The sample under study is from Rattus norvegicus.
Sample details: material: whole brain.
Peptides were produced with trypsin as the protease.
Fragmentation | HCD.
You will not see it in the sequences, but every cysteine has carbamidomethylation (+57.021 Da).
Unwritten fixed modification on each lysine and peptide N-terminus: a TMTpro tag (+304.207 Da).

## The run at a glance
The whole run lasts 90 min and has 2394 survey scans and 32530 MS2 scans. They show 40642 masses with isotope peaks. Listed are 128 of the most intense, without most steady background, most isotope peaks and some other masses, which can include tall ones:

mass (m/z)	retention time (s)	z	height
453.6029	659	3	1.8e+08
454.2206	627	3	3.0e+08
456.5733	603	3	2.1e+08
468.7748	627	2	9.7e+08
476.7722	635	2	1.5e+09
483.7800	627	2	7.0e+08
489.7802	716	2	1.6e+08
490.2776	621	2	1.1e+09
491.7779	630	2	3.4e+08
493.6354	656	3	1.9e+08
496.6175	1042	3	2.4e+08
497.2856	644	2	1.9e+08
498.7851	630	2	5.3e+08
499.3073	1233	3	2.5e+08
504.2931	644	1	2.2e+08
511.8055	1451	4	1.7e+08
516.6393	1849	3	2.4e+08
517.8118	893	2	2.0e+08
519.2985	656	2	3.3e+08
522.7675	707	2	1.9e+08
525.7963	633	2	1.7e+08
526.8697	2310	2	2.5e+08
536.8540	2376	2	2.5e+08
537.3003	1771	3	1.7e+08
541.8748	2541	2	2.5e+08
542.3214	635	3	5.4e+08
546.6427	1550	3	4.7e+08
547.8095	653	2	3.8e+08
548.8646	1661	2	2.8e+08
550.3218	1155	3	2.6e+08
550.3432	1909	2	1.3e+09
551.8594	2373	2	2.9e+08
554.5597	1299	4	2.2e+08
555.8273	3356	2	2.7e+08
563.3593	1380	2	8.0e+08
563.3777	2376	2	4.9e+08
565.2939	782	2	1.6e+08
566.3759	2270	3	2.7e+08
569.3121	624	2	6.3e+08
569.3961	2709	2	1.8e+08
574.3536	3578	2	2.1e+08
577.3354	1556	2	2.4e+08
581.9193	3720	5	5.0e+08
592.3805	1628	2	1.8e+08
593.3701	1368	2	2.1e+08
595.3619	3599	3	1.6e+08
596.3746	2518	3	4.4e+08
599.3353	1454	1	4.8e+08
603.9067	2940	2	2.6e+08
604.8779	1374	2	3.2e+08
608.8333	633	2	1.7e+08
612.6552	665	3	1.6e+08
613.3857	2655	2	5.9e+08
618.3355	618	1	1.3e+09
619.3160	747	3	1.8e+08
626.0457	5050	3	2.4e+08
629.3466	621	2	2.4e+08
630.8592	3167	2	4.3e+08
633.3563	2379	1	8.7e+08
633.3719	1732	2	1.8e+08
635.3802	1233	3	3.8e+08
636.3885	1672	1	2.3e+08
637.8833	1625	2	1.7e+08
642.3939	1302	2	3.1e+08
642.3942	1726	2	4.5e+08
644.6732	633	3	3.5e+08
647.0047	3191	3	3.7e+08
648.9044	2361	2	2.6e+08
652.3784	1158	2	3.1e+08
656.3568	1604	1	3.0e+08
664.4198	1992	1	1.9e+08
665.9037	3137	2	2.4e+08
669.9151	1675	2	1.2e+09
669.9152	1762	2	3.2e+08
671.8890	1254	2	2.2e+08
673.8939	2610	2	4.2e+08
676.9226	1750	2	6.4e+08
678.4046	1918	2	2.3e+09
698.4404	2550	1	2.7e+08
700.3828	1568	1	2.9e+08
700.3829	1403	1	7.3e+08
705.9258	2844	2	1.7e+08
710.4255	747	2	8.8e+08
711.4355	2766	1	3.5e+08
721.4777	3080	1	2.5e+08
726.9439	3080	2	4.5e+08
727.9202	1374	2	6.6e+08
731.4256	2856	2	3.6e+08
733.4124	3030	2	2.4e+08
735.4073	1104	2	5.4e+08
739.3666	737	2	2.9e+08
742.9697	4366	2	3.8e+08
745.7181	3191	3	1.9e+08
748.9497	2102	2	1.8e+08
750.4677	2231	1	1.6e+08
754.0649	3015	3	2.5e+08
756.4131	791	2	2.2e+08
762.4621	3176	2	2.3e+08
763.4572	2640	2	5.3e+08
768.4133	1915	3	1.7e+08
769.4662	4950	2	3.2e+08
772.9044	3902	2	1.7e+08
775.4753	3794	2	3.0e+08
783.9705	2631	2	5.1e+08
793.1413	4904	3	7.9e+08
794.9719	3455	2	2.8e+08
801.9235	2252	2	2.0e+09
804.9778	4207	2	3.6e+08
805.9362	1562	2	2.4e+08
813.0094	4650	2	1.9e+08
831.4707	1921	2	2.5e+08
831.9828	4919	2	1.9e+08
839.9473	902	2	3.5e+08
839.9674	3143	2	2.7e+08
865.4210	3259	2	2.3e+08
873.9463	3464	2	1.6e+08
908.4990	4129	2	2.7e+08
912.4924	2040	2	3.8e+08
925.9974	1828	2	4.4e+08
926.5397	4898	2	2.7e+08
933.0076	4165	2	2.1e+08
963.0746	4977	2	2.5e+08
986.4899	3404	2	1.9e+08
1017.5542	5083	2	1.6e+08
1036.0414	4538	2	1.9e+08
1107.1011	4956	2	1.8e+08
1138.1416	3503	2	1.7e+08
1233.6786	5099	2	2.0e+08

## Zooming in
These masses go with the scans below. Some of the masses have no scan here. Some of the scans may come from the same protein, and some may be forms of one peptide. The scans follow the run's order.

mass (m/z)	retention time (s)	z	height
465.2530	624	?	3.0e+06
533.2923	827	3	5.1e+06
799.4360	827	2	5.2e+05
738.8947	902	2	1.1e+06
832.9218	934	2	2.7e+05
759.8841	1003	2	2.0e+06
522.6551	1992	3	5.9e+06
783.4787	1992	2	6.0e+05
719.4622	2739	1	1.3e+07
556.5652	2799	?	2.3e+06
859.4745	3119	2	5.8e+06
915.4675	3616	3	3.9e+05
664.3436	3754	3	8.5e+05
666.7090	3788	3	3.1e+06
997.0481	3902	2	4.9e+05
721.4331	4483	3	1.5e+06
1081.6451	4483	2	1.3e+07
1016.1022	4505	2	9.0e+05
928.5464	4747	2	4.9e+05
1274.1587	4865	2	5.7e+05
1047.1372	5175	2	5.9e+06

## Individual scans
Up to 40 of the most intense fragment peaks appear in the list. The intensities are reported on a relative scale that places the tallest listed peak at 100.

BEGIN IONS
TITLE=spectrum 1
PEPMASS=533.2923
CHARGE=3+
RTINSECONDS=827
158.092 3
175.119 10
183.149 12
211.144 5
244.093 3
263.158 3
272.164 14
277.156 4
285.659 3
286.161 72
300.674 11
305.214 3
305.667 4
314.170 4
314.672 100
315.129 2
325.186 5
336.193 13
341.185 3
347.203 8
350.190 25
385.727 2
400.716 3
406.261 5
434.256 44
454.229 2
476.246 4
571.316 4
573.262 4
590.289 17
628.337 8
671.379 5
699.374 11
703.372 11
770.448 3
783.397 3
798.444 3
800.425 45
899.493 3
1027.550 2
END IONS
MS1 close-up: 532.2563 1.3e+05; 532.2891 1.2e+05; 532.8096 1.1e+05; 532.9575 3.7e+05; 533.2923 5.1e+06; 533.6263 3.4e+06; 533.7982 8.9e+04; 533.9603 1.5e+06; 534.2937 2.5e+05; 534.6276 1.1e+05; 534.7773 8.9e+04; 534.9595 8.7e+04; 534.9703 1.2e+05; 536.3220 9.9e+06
Labelled peaks: 175.119 -> y1 +R, 347.203 -> y3 +AT, 476.246 -> y4 +E, 590.289 -> y5 +N, 703.372 -> y6 +L, 800.425 -> y7 +P, 400.716 -> y7^2, 899.493 -> y8 +V, 1027.550 -> y10 +GA, 434.256 -> b1 +E, 571.316 -> b2 +H, 286.161 -> b2^2, 628.337 -> b3 +G, 314.672 -> b3^2, 699.374 -> b4 +A, 350.190 -> b4^2, 798.444 -> b5 +V, 158.092 -> y1-NH3, 573.262 -> y5-NH3, 783.397 -> y7-NH3, 277.156 -> b2-H2O^2, 305.667 -> b3-H2O^2, 341.185 -> b4-H2O^2, 406.261 -> a1, 671.379 -> a4, 770.448 -> a5, 183.149 -> int(PL-CO), 211.144 -> int(PL), 244.093 -> int(NE), 315.129 -> int(NEA), 325.186 -> int(PLN), 454.229 -> int(PLNE), 305.214 -> intact tag
Peptide matches:
  EHGAVPLNEATR [99%]
Source protein: UBX domain-containing protein 2B (Ubxn2b, P0C627)

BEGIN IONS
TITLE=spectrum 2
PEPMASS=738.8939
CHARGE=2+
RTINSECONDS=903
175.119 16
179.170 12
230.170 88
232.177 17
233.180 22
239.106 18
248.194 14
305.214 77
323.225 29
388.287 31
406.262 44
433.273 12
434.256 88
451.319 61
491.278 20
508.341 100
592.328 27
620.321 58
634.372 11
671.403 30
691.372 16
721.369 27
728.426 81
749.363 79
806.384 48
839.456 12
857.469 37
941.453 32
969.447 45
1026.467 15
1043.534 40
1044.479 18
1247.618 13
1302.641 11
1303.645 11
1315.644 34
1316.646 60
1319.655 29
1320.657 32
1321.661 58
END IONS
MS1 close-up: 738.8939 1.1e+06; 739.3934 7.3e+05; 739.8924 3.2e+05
Labelled peaks: 451.319 -> y1 +K, 508.341 -> y2 +G, 671.403 -> y3 +Y, 728.426 -> y4 +G, 857.469 -> y5 +E, 1043.534 -> y7 +GE, 434.256 -> b1 +E, 491.278 -> b2 +G, 620.321 -> b3 +E, 749.363 -> b4 +E, 806.384 -> b5 +G, 969.447 -> b6 +Y, 1026.467 -> b7 +G, 839.456 -> y5-H2O, 406.262 -> a1, 592.328 -> a3, 721.369 -> a4, 941.453 -> a6, 305.214 -> intact tag
Peptide matches:
  EGEEGYGK [99%]
Source protein: Zinc finger E-box binding homeobox 2 (Zeb2, A0A8I6GES1)

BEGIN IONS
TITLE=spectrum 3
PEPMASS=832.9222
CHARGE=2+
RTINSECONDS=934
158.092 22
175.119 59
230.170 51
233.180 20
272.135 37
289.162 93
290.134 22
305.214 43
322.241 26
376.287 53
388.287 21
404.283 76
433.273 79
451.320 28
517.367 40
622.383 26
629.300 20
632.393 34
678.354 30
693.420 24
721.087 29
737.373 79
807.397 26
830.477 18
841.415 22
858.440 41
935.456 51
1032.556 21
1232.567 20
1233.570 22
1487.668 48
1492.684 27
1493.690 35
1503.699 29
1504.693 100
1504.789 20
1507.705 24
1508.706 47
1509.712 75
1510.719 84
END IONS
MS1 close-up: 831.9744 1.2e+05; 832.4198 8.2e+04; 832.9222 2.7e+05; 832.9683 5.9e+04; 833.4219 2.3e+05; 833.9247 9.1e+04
Labelled peaks: 175.119 -> y1 +R, 289.162 -> y2 +N, 858.440 -> y7, 1232.567 -> y10 +MNE, 433.273 -> b1 +Q, 678.354 -> b3 +MN, 807.397 -> b4 +E, 935.456 -> b5 +Q, 158.092 -> y1-NH3, 272.135 -> y2-NH3, 841.415 -> y7-NH3, 305.214 -> intact tag, 1233.570 -> y10 M+1
Peptide matches:
  QMNEQLQAENR [99%]
Source protein: Protein phosphatase 1 regulatory subunit (Ppp1r12b, A6ICC9)

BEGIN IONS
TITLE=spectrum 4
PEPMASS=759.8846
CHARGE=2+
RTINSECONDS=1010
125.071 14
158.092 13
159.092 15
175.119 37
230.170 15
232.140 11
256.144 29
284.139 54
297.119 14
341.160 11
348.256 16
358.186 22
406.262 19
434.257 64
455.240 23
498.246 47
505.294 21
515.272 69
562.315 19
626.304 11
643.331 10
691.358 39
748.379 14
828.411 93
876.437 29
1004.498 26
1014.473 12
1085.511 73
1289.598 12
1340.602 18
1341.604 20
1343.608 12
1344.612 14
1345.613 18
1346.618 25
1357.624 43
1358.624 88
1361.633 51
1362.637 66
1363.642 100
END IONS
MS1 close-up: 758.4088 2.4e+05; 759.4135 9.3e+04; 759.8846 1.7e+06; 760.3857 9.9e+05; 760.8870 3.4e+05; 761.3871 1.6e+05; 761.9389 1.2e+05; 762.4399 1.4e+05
Labelled peaks: 175.119 -> y1 +R, 232.140 -> y2 +G, 515.272 -> y4 +PW, 643.331 -> y5 +Q, 828.411 -> y7 +GQ, 1014.473 -> y9 +GE, 1085.511 -> y10 +A, 434.257 -> b1 +E, 505.294 -> b2 +A, 562.315 -> b3 +G, 691.358 -> b4 +E, 748.379 -> b5 +G, 876.437 -> b6 +Q, 1004.498 -> b7 +Q, 158.092 -> y1-NH3, 498.246 -> y4-NH3, 626.304 -> y5-NH3, 406.262 -> a1, 256.144 -> int(PW-CO), 284.139 -> int(PW), 341.160 -> int(PWG), 159.092 -> immonium W
Peptide matches:
  EAGEGQQPWGR [99%]
Source protein: Protein phosphatase 1 regulatory subunit (Ppp1r12b, A6ICC9)

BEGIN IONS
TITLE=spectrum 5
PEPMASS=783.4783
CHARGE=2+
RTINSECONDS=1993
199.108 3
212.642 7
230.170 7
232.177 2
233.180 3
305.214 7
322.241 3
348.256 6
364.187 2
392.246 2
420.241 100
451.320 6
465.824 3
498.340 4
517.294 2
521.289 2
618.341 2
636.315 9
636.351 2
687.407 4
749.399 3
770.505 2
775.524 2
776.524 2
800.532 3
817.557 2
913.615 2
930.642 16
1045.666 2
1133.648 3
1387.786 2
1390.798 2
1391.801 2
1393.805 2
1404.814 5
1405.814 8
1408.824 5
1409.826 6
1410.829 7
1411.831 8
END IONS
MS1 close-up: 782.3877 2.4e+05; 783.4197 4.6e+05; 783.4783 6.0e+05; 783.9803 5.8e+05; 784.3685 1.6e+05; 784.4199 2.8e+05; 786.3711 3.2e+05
Labelled peaks: 451.320 -> y1 +K, 817.557 -> y4 +PLR, 930.642 -> y5 +L, 465.824 -> y5^2, 1045.666 -> y6 +D, 392.246 -> b1 +S, 521.289 -> b2 +E, 636.315 -> b3 +D, 749.399 -> b4 +L, 800.532 -> y4-NH3, 913.615 -> y5-NH3, 305.214 -> intact tag
Peptide matches:
  SEDLPLRK [99%]
Source protein: Extended synaptotagmin-1 (Esyt1, Q9Z1X1)

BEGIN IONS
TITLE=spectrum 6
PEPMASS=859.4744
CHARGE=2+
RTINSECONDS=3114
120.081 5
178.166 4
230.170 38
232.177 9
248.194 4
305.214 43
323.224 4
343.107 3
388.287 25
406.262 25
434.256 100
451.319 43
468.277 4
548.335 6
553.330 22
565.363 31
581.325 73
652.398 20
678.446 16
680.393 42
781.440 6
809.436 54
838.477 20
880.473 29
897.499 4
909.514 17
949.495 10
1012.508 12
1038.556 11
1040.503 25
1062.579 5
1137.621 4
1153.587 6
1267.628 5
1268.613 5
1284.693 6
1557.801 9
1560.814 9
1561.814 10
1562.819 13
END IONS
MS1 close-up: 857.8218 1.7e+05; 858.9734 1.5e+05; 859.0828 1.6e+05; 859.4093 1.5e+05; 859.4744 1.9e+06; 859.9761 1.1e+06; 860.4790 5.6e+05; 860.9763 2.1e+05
Labelled peaks: 451.319 -> y1 +K, 565.363 -> y2 +N, 678.446 -> y3 +L, 838.477 -> y4 +C, 909.514 -> y5 +A, 1038.556 -> y6 +E, 1137.621 -> y7 +V, 1284.693 -> y8 +F, 434.256 -> b1 +E, 581.325 -> b2 +F, 680.393 -> b3 +V, 809.436 -> b4 +E, 880.473 -> b5 +A, 1040.503 -> b6 +C, 1153.587 -> b7 +L, 1267.628 -> b8 +N, 548.335 -> y2-NH3, 406.262 -> a1, 553.330 -> a2, 652.398 -> a3, 781.440 -> a4, 1012.508 -> a6, 120.081 -> immonium F, 305.214 -> intact tag
Peptide matches:
  EFVEACLNK [99%]
Source protein: Serine/threonine-protein kinase 24 (Stk24, B0LT89)

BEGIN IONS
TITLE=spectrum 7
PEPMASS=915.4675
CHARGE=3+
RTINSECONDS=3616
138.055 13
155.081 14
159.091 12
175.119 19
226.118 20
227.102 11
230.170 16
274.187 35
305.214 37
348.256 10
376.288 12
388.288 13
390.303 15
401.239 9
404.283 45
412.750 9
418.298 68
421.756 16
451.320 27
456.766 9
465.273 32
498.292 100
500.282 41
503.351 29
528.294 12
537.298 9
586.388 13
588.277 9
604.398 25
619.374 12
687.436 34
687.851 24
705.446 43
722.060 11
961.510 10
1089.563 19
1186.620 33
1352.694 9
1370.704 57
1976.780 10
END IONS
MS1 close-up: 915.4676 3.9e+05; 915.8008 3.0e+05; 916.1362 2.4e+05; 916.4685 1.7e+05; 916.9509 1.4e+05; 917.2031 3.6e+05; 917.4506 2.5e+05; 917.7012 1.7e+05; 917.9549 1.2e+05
Labelled peaks: 175.119 -> y1 +R, 274.187 -> y2 +V, 500.282 -> y4 +PE, 961.510 -> y8, 1089.563 -> y10 +GA, 1186.620 -> y11 +P, 1370.704 -> y13 +PS, 404.283 -> b1 +V, 503.351 -> b2 +V, 604.398 -> b3 +T, 705.446 -> b4 +T, 421.756 -> b5^2 +H, 465.273 -> b6^2 +S, 537.298 -> b8^2 +SG, 687.851 -> b10^2 +WD, 1352.694 -> y13-H2O, 586.388 -> b3-H2O, 687.436 -> b4-H2O, 412.750 -> b5-H2O^2, 528.294 -> b8-H2O^2, 376.288 -> a1, 155.081 -> int(PG), 226.118 -> int(PGA), 227.102 -> int(PE), 588.277 -> int(PGASFQ), 159.091 -> immonium W, 305.214 -> intact tag
Peptide matches:
  VVTTHSSGWDPSPGASFQVPEVR [99%]
Source protein: MAP6 domain containing 1 (Map6d1, A0ABK0L8G5)

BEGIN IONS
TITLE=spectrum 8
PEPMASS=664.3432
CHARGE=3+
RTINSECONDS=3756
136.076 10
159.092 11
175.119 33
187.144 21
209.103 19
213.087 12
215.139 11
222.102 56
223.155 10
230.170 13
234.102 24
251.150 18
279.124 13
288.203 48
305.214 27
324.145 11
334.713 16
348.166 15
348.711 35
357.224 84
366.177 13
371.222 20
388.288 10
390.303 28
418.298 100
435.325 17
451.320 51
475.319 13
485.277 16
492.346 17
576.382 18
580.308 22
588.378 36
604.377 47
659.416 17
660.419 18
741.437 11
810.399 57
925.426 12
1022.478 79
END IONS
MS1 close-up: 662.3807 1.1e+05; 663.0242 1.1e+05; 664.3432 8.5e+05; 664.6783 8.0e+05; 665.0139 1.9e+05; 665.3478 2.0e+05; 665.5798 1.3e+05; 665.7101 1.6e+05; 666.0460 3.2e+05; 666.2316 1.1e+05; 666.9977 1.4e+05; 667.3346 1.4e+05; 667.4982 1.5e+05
Labelled peaks: 175.119 -> y1 +R, 288.203 -> y2 +I, 580.308 -> y4 +YE, 810.399 -> y6 +TE, 925.426 -> y7 +D, 1022.478 -> y8 +P, 418.298 -> b1 +L, 604.377 -> b2 +W, 741.437 -> b3 +H, 371.222 -> b3^2, 485.277 -> b5^2 +LD, 390.303 -> a1, 576.382 -> a2, 213.087 -> int(DP), 223.155 -> int(HL-CO), 251.150 -> int(HL), 324.145 -> int(WH), 366.177 -> int(HLD), 136.076 -> immonium Y, 159.092 -> immonium W, 305.214 -> intact tag
Peptide matches:
  LWHLDPDTEYEIR [99%]
Source protein: protein-tyrosine-phosphatase (Ptprk, A0ABK0LF19)

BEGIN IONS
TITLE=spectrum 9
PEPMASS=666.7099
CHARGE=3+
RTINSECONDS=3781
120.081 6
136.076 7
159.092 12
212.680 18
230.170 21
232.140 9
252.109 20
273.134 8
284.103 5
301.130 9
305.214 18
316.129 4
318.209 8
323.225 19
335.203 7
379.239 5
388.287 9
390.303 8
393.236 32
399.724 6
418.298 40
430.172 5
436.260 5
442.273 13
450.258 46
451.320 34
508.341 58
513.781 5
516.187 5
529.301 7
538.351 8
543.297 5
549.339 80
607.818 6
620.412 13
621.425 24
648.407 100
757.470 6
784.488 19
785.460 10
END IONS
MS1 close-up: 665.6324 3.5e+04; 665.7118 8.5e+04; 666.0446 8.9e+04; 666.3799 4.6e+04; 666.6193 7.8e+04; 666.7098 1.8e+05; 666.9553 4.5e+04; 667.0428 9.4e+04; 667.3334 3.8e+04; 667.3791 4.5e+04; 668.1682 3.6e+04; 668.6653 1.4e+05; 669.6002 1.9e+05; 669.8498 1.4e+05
Labelled peaks: 451.320 -> y1 +K, 508.341 -> y2 +G, 621.425 -> y3 +L, 784.488 -> y4 +Y, 418.298 -> b1 +L, 549.339 -> b2 +M, 648.407 -> b3 +V, 785.460 -> b4 +H, 393.236 -> b4^2, 450.258 -> b5^2 +N, 543.297 -> b6^2 +W, 607.818 -> b7^2 +E, 390.303 -> a1, 620.412 -> a3, 757.470 -> a4, 252.109 -> int(HN), 273.134 -> int(NW-CO), 301.130 -> int(NW), 316.129 -> int(WE), 430.172 -> int(NWE), 136.076 -> immonium Y, 159.092 -> immonium W, 305.214 -> intact tag
Peptide matches:
  LMVHNWEYLGK [99%]
Source protein: V-type proton ATPase subunit H (Atp6v1h, A0A0G2K9J2)

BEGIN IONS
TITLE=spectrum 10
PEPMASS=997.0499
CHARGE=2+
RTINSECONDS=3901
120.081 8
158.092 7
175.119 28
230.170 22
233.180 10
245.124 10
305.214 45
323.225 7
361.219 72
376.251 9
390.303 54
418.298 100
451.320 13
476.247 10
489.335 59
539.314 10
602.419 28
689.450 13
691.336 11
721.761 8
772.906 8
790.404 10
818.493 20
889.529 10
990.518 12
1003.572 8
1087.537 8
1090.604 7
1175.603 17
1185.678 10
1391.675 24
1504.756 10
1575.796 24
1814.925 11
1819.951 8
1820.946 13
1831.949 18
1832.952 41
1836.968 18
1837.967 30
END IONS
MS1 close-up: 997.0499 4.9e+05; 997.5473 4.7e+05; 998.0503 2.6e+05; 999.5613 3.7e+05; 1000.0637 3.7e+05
Labelled peaks: 175.119 -> y1 +R, 361.219 -> y3 +VS, 476.247 -> y4 +D, 691.336 -> y6 +QS, 790.404 -> y7 +V, 990.518 -> y9 +SL, 1175.603 -> y11 +AN, 1391.675 -> y13 +SE, 1504.756 -> y14 +L, 1575.796 -> y15 +A, 418.298 -> b1 +L, 489.335 -> b2 +A, 602.419 -> b3 +L, 689.450 -> b4 +S, 818.493 -> b5 +E, 889.529 -> b6 +A, 1003.572 -> b7 +N, 1090.604 -> b8 +S, 158.092 -> y1-NH3, 245.124 -> y2-NH3, 1087.537 -> y10-NH3, 1185.678 -> b9-H2O, 390.303 -> a1, 305.214 -> intact tag
Peptide matches:
  LALSEANSLVQSDVSR [99%]
Source protein: Uncharacterized protein RGD1309188_predicted (Timm29, A6JNT6)

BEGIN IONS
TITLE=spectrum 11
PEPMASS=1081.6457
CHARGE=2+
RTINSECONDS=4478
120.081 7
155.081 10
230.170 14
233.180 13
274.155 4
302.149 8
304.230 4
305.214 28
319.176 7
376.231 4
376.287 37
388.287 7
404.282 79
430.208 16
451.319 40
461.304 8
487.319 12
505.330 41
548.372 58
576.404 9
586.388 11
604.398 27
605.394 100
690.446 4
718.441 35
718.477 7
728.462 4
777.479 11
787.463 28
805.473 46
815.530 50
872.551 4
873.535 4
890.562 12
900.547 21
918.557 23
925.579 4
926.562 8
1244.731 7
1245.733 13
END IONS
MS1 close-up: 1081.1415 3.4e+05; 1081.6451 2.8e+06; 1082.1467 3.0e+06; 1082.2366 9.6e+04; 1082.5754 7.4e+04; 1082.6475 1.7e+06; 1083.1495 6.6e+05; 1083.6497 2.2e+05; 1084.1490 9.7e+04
Labelled peaks: 451.319 -> y1 +K, 548.372 -> y2 +P, 605.394 -> y3 +G, 718.477 -> y4 +I, 815.530 -> y5 +P, 1244.731 -> y9, 404.282 -> b1 +V, 505.330 -> b2 +T, 604.398 -> b3 +V, 718.441 -> b4 +N, 805.473 -> b5 +S, 918.557 -> b6 +L, 926.562 -> y6-NH3, 487.319 -> b2-H2O, 586.388 -> b3-H2O, 787.463 -> b5-H2O, 900.547 -> b6-H2O, 376.287 -> a1, 576.404 -> a3, 690.446 -> a4, 777.479 -> a5, 890.562 -> a6, 155.081 -> int(PG), 302.149 -> int(PGF), 430.208 -> int(PGFQ), 120.081 -> immonium F, 305.214 -> intact tag
Peptide matches:
  VTVNSLPGFQPIGPK [99%]
Source protein: Purkinje cell protein 2 (Pcp2, A0A8I5ZW35)

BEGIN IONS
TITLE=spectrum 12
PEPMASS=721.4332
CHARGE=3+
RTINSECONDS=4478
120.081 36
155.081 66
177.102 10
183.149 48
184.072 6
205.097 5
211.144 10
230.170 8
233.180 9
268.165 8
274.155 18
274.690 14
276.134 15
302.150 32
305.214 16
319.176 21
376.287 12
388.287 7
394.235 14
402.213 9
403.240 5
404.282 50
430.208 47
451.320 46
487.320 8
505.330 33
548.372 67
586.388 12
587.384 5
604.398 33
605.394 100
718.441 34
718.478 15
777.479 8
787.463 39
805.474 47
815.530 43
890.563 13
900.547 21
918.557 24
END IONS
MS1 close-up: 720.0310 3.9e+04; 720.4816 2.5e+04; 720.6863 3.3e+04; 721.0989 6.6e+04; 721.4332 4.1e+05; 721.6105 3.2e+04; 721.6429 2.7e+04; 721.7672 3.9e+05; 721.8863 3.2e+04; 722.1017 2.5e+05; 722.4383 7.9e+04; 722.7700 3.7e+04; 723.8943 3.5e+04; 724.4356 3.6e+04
The same neutral mass as scan 11, in a different charge state and at about the same time. Shared peaks include that scan's b4, b5, b6, y1, y2, y3, y4 and y5.
Labelled peaks: 451.320 -> y1 +K, 548.372 -> y2 +P, 274.690 -> y2^2, 605.394 -> y3 +G, 718.478 -> y4 +I, 815.530 -> y5 +P, 404.282 -> b1 +V, 505.330 -> b2 +T, 604.398 -> b3 +V, 718.441 -> b4 +N, 805.474 -> b5 +S, 918.557 -> b6 +L, 587.384 -> y3-H2O, 487.320 -> b2-H2O, 586.388 -> b3-H2O, 787.463 -> b5-H2O, 900.547 -> b6-H2O, 376.287 -> a1, 777.479 -> a5, 890.563 -> a6, 155.081 -> int(PG), 177.102 -> int(GF-CO), 183.149 -> int(LP-CO), 205.097 -> int(GF), 211.144 -> int(LP), 268.165 -> int(LPG), 276.134 -> int(FQ), 302.150 -> int(PGF), 430.208 -> int(PGFQ), 120.081 -> immonium F, 305.214 -> intact tag
Peptide matches:
  VTVNSLPGFQPIGPK [99%]
Source protein: Purkinje cell protein 2 (Pcp2, A0A8I5ZW35)

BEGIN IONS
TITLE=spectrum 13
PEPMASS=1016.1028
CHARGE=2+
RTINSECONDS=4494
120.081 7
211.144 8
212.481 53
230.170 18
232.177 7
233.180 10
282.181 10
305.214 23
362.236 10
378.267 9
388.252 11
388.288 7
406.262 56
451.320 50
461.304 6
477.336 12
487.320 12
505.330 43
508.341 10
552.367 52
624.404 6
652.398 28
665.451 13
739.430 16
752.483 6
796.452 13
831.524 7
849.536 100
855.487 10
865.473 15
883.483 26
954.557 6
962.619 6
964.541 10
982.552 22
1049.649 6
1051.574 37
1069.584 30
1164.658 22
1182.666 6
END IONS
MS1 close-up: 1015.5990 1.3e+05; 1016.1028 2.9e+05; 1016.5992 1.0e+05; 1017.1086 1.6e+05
Labelled peaks: 451.320 -> y1 +K, 552.367 -> y2 +T, 665.451 -> y3 +I, 752.483 -> y4 +S, 849.536 -> y5 +P, 962.619 -> y6 +I, 1049.649 -> y7 +S, 406.262 -> b1 +T, 505.330 -> b2 +V, 652.398 -> b3 +F, 739.430 -> b4 +S, 796.452 -> b5 +G, 883.483 -> b6 +S, 982.552 -> b7 +V, 1069.584 -> b8 +S, 1182.666 -> b9 +I, 831.524 -> y5-H2O, 487.320 -> b2-H2O, 865.473 -> b6-H2O, 964.541 -> b7-H2O, 1051.574 -> b8-H2O, 1164.658 -> b9-H2O, 378.267 -> a1, 477.336 -> a2, 624.404 -> a3, 855.487 -> a6, 954.557 -> a7, 211.144 -> int(IP), 120.081 -> immonium F, 305.214 -> intact tag
Peptide matches:
  TVFSGSVSIPSITK [99%]
Source protein: Serine/threonine-protein kinase MRCK alpha (Cdc42bpa, O54874)

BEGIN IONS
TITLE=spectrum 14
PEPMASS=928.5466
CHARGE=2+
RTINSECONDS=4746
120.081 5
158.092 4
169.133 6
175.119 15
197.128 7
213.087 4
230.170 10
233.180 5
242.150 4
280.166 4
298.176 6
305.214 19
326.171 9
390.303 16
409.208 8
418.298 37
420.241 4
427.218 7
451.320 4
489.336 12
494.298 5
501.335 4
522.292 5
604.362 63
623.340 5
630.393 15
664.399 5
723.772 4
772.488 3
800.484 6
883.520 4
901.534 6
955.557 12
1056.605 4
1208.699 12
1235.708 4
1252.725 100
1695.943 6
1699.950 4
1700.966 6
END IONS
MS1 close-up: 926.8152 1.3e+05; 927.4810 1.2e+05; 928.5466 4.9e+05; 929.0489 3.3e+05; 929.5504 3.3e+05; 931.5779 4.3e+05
Labelled peaks: 175.119 -> y1 +R, 630.393 -> y5, 955.557 -> y8 +PVE, 1056.605 -> y9 +T, 1252.725 -> y11 +PV, 418.298 -> b1 +L, 489.336 -> b2 +A, 604.362 -> b3 +D, 800.484 -> b5 +PV, 901.534 -> b6 +T, 158.092 -> y1-NH3, 1235.708 -> y11-NH3, 883.520 -> b6-H2O, 390.303 -> a1, 772.488 -> a5, 169.133 -> int(PV-CO), 197.128 -> int(PV), 213.087 -> int(DP), 242.150 -> int(LQ), 280.166 -> int(PVT-H2O), 298.176 -> int(PVT), 326.171 -> int(PVE), 427.218 -> int(TPVE), 494.298 -> int(PVTPV), 623.340 -> int(PVTPVE), 305.214 -> intact tag
Peptide matches:
  LADPVTPVETILQR [99%]
Source protein: G protein nucleolar 3 like (Gnl3l, D3ZMZ9)

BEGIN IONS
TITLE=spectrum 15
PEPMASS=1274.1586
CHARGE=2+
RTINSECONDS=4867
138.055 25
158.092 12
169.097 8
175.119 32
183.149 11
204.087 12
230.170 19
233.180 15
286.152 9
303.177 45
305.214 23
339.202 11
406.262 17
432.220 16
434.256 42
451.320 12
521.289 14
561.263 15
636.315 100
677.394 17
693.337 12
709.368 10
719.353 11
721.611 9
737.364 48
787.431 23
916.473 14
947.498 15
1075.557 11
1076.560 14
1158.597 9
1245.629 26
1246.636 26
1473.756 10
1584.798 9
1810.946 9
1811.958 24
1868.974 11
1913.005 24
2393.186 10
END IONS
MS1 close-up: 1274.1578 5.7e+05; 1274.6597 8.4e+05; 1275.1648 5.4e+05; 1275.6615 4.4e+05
Labelled peaks: 175.119 -> y1 +R, 303.177 -> y2 +Q, 432.220 -> y3 +E, 561.263 -> y4 +E, 787.431 -> y6 +IL, 916.473 -> y7 +E, 1158.597 -> y9 +IE, 1245.629 -> y10 +S, 1810.946 -> y15, 434.256 -> b1 +E, 521.289 -> b2 +S, 636.315 -> b3 +D, 737.364 -> b4 +T, 947.498 -> b6 +PL, 1075.557 -> b7 +Q, 158.092 -> y1-NH3, 286.152 -> y2-NH3, 719.353 -> b4-H2O, 406.262 -> a1, 709.368 -> a4, 339.202 -> int(PLQ), 305.214 -> intact tag, 1076.560 -> b7 M+1, 1246.636 -> y10 M+1
Peptide matches:
  ESDTPLQQVSIEEILEEQR [99%]
Source protein: U6 snRNA-associated Sm-like protein LSm1 (Lsm1, A0ABK0LWE5)

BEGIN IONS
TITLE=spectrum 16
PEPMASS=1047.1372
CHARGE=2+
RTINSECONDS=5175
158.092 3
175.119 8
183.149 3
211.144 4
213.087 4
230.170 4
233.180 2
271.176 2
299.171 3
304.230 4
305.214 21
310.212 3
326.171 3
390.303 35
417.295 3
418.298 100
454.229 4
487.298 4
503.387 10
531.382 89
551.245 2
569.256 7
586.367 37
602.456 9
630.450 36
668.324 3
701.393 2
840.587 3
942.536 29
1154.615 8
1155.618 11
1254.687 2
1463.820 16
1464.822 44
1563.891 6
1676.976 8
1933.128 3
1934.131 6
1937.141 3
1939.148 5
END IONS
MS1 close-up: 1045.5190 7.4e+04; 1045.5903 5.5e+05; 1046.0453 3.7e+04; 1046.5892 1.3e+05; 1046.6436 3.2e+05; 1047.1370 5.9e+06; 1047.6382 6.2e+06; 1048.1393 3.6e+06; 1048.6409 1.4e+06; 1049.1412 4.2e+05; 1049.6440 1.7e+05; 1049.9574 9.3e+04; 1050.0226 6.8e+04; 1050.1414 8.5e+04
Labelled peaks: 175.119 -> y1 +R, 487.298 -> y4 +AQL, 586.367 -> y5 +V, 701.393 -> y6 +D, 942.536 -> y8 +LQ, 1154.615 -> y10 +PD, 1463.820 -> y13 +PLV, 418.298 -> b1 +L, 531.382 -> b2 +L, 630.450 -> b3 +V, 840.587 -> b5 +PL, 158.092 -> y1-NH3, 271.176 -> y2-NH3, 390.303 -> a1, 503.387 -> a2, 602.456 -> a3, 183.149 -> int(PL-CO), 211.144 -> int(PL), 213.087 -> int(PD), 299.171 -> int(VAQ), 310.212 -> int(LVP), 326.171 -> int(PDL), 454.229 -> int(PDLQ), 569.256 -> int(PDLQD), 668.324 -> int(PDLQDV), 305.214 -> intact tag, 1155.618 -> y10 M+1
Peptide matches:
  LLVPLVPDLQDVAQLR [99%]
Source protein: Extended synaptotagmin-1 (Esyt1, Q9Z1X1)

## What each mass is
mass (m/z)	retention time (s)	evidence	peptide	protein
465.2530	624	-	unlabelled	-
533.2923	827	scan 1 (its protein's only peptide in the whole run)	EHGAVPLNEATR	Ubxn2b (rests on one peptide)
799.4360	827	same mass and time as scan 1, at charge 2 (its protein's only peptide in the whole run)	EHGAVPLNEATR	Ubxn2b (rests on one peptide)
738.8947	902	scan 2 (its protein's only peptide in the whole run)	EGEEGYGK	Zeb2 (rests on one peptide)
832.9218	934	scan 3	QMNEQLQAENR	Ppp1r12b
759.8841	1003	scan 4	EAGEGQQPWGR	Ppp1r12b
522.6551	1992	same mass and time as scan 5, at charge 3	SEDLPLRK	Esyt1
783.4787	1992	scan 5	SEDLPLRK	Esyt1
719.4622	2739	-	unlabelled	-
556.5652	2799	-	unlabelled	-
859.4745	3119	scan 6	EFVEACLNK	Stk24
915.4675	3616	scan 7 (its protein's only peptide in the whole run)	VVTTHSSGWDPSPGASFQVPEVR	Map6d1 (rests on one peptide)
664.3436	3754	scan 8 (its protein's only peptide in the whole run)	LWHLDPDTEYEIR	Ptprk (rests on one peptide)
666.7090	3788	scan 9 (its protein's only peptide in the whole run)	LMVHNWEYLGK	Atp6v1h (rests on one peptide)
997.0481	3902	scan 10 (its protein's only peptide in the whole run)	LALSEANSLVQSDVSR	Timm29 (rests on one peptide)
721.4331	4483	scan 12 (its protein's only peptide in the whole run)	VTVNSLPGFQPIGPK	Pcp2 (rests on one peptide)
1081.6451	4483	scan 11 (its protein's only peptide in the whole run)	VTVNSLPGFQPIGPK	Pcp2 (rests on one peptide)
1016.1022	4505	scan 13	TVFSGSVSIPSITK	Cdc42bpa
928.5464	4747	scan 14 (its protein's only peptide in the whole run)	LADPVTPVETILQR	Gnl3l (rests on one peptide)
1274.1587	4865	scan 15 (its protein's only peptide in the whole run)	ESDTPLQQVSIEEILEEQR	Lsm1 (rests on one peptide)
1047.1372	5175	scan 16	LLVPLVPDLQDVAQLR	Esyt1

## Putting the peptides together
- Scans 3 and 4: 2 peptides of Protein phosphatase 1 regulatory subunit (Ppp1r12b, A6ICC9). These scans cover residues 698-708 and 962-972 of its 993 residues.
- Scans 5 and 16: 2 peptides of Extended synaptotagmin-1 (Esyt1, Q9Z1X1). These scans cover residues 300-315 and 796-803 of its 1088 residues.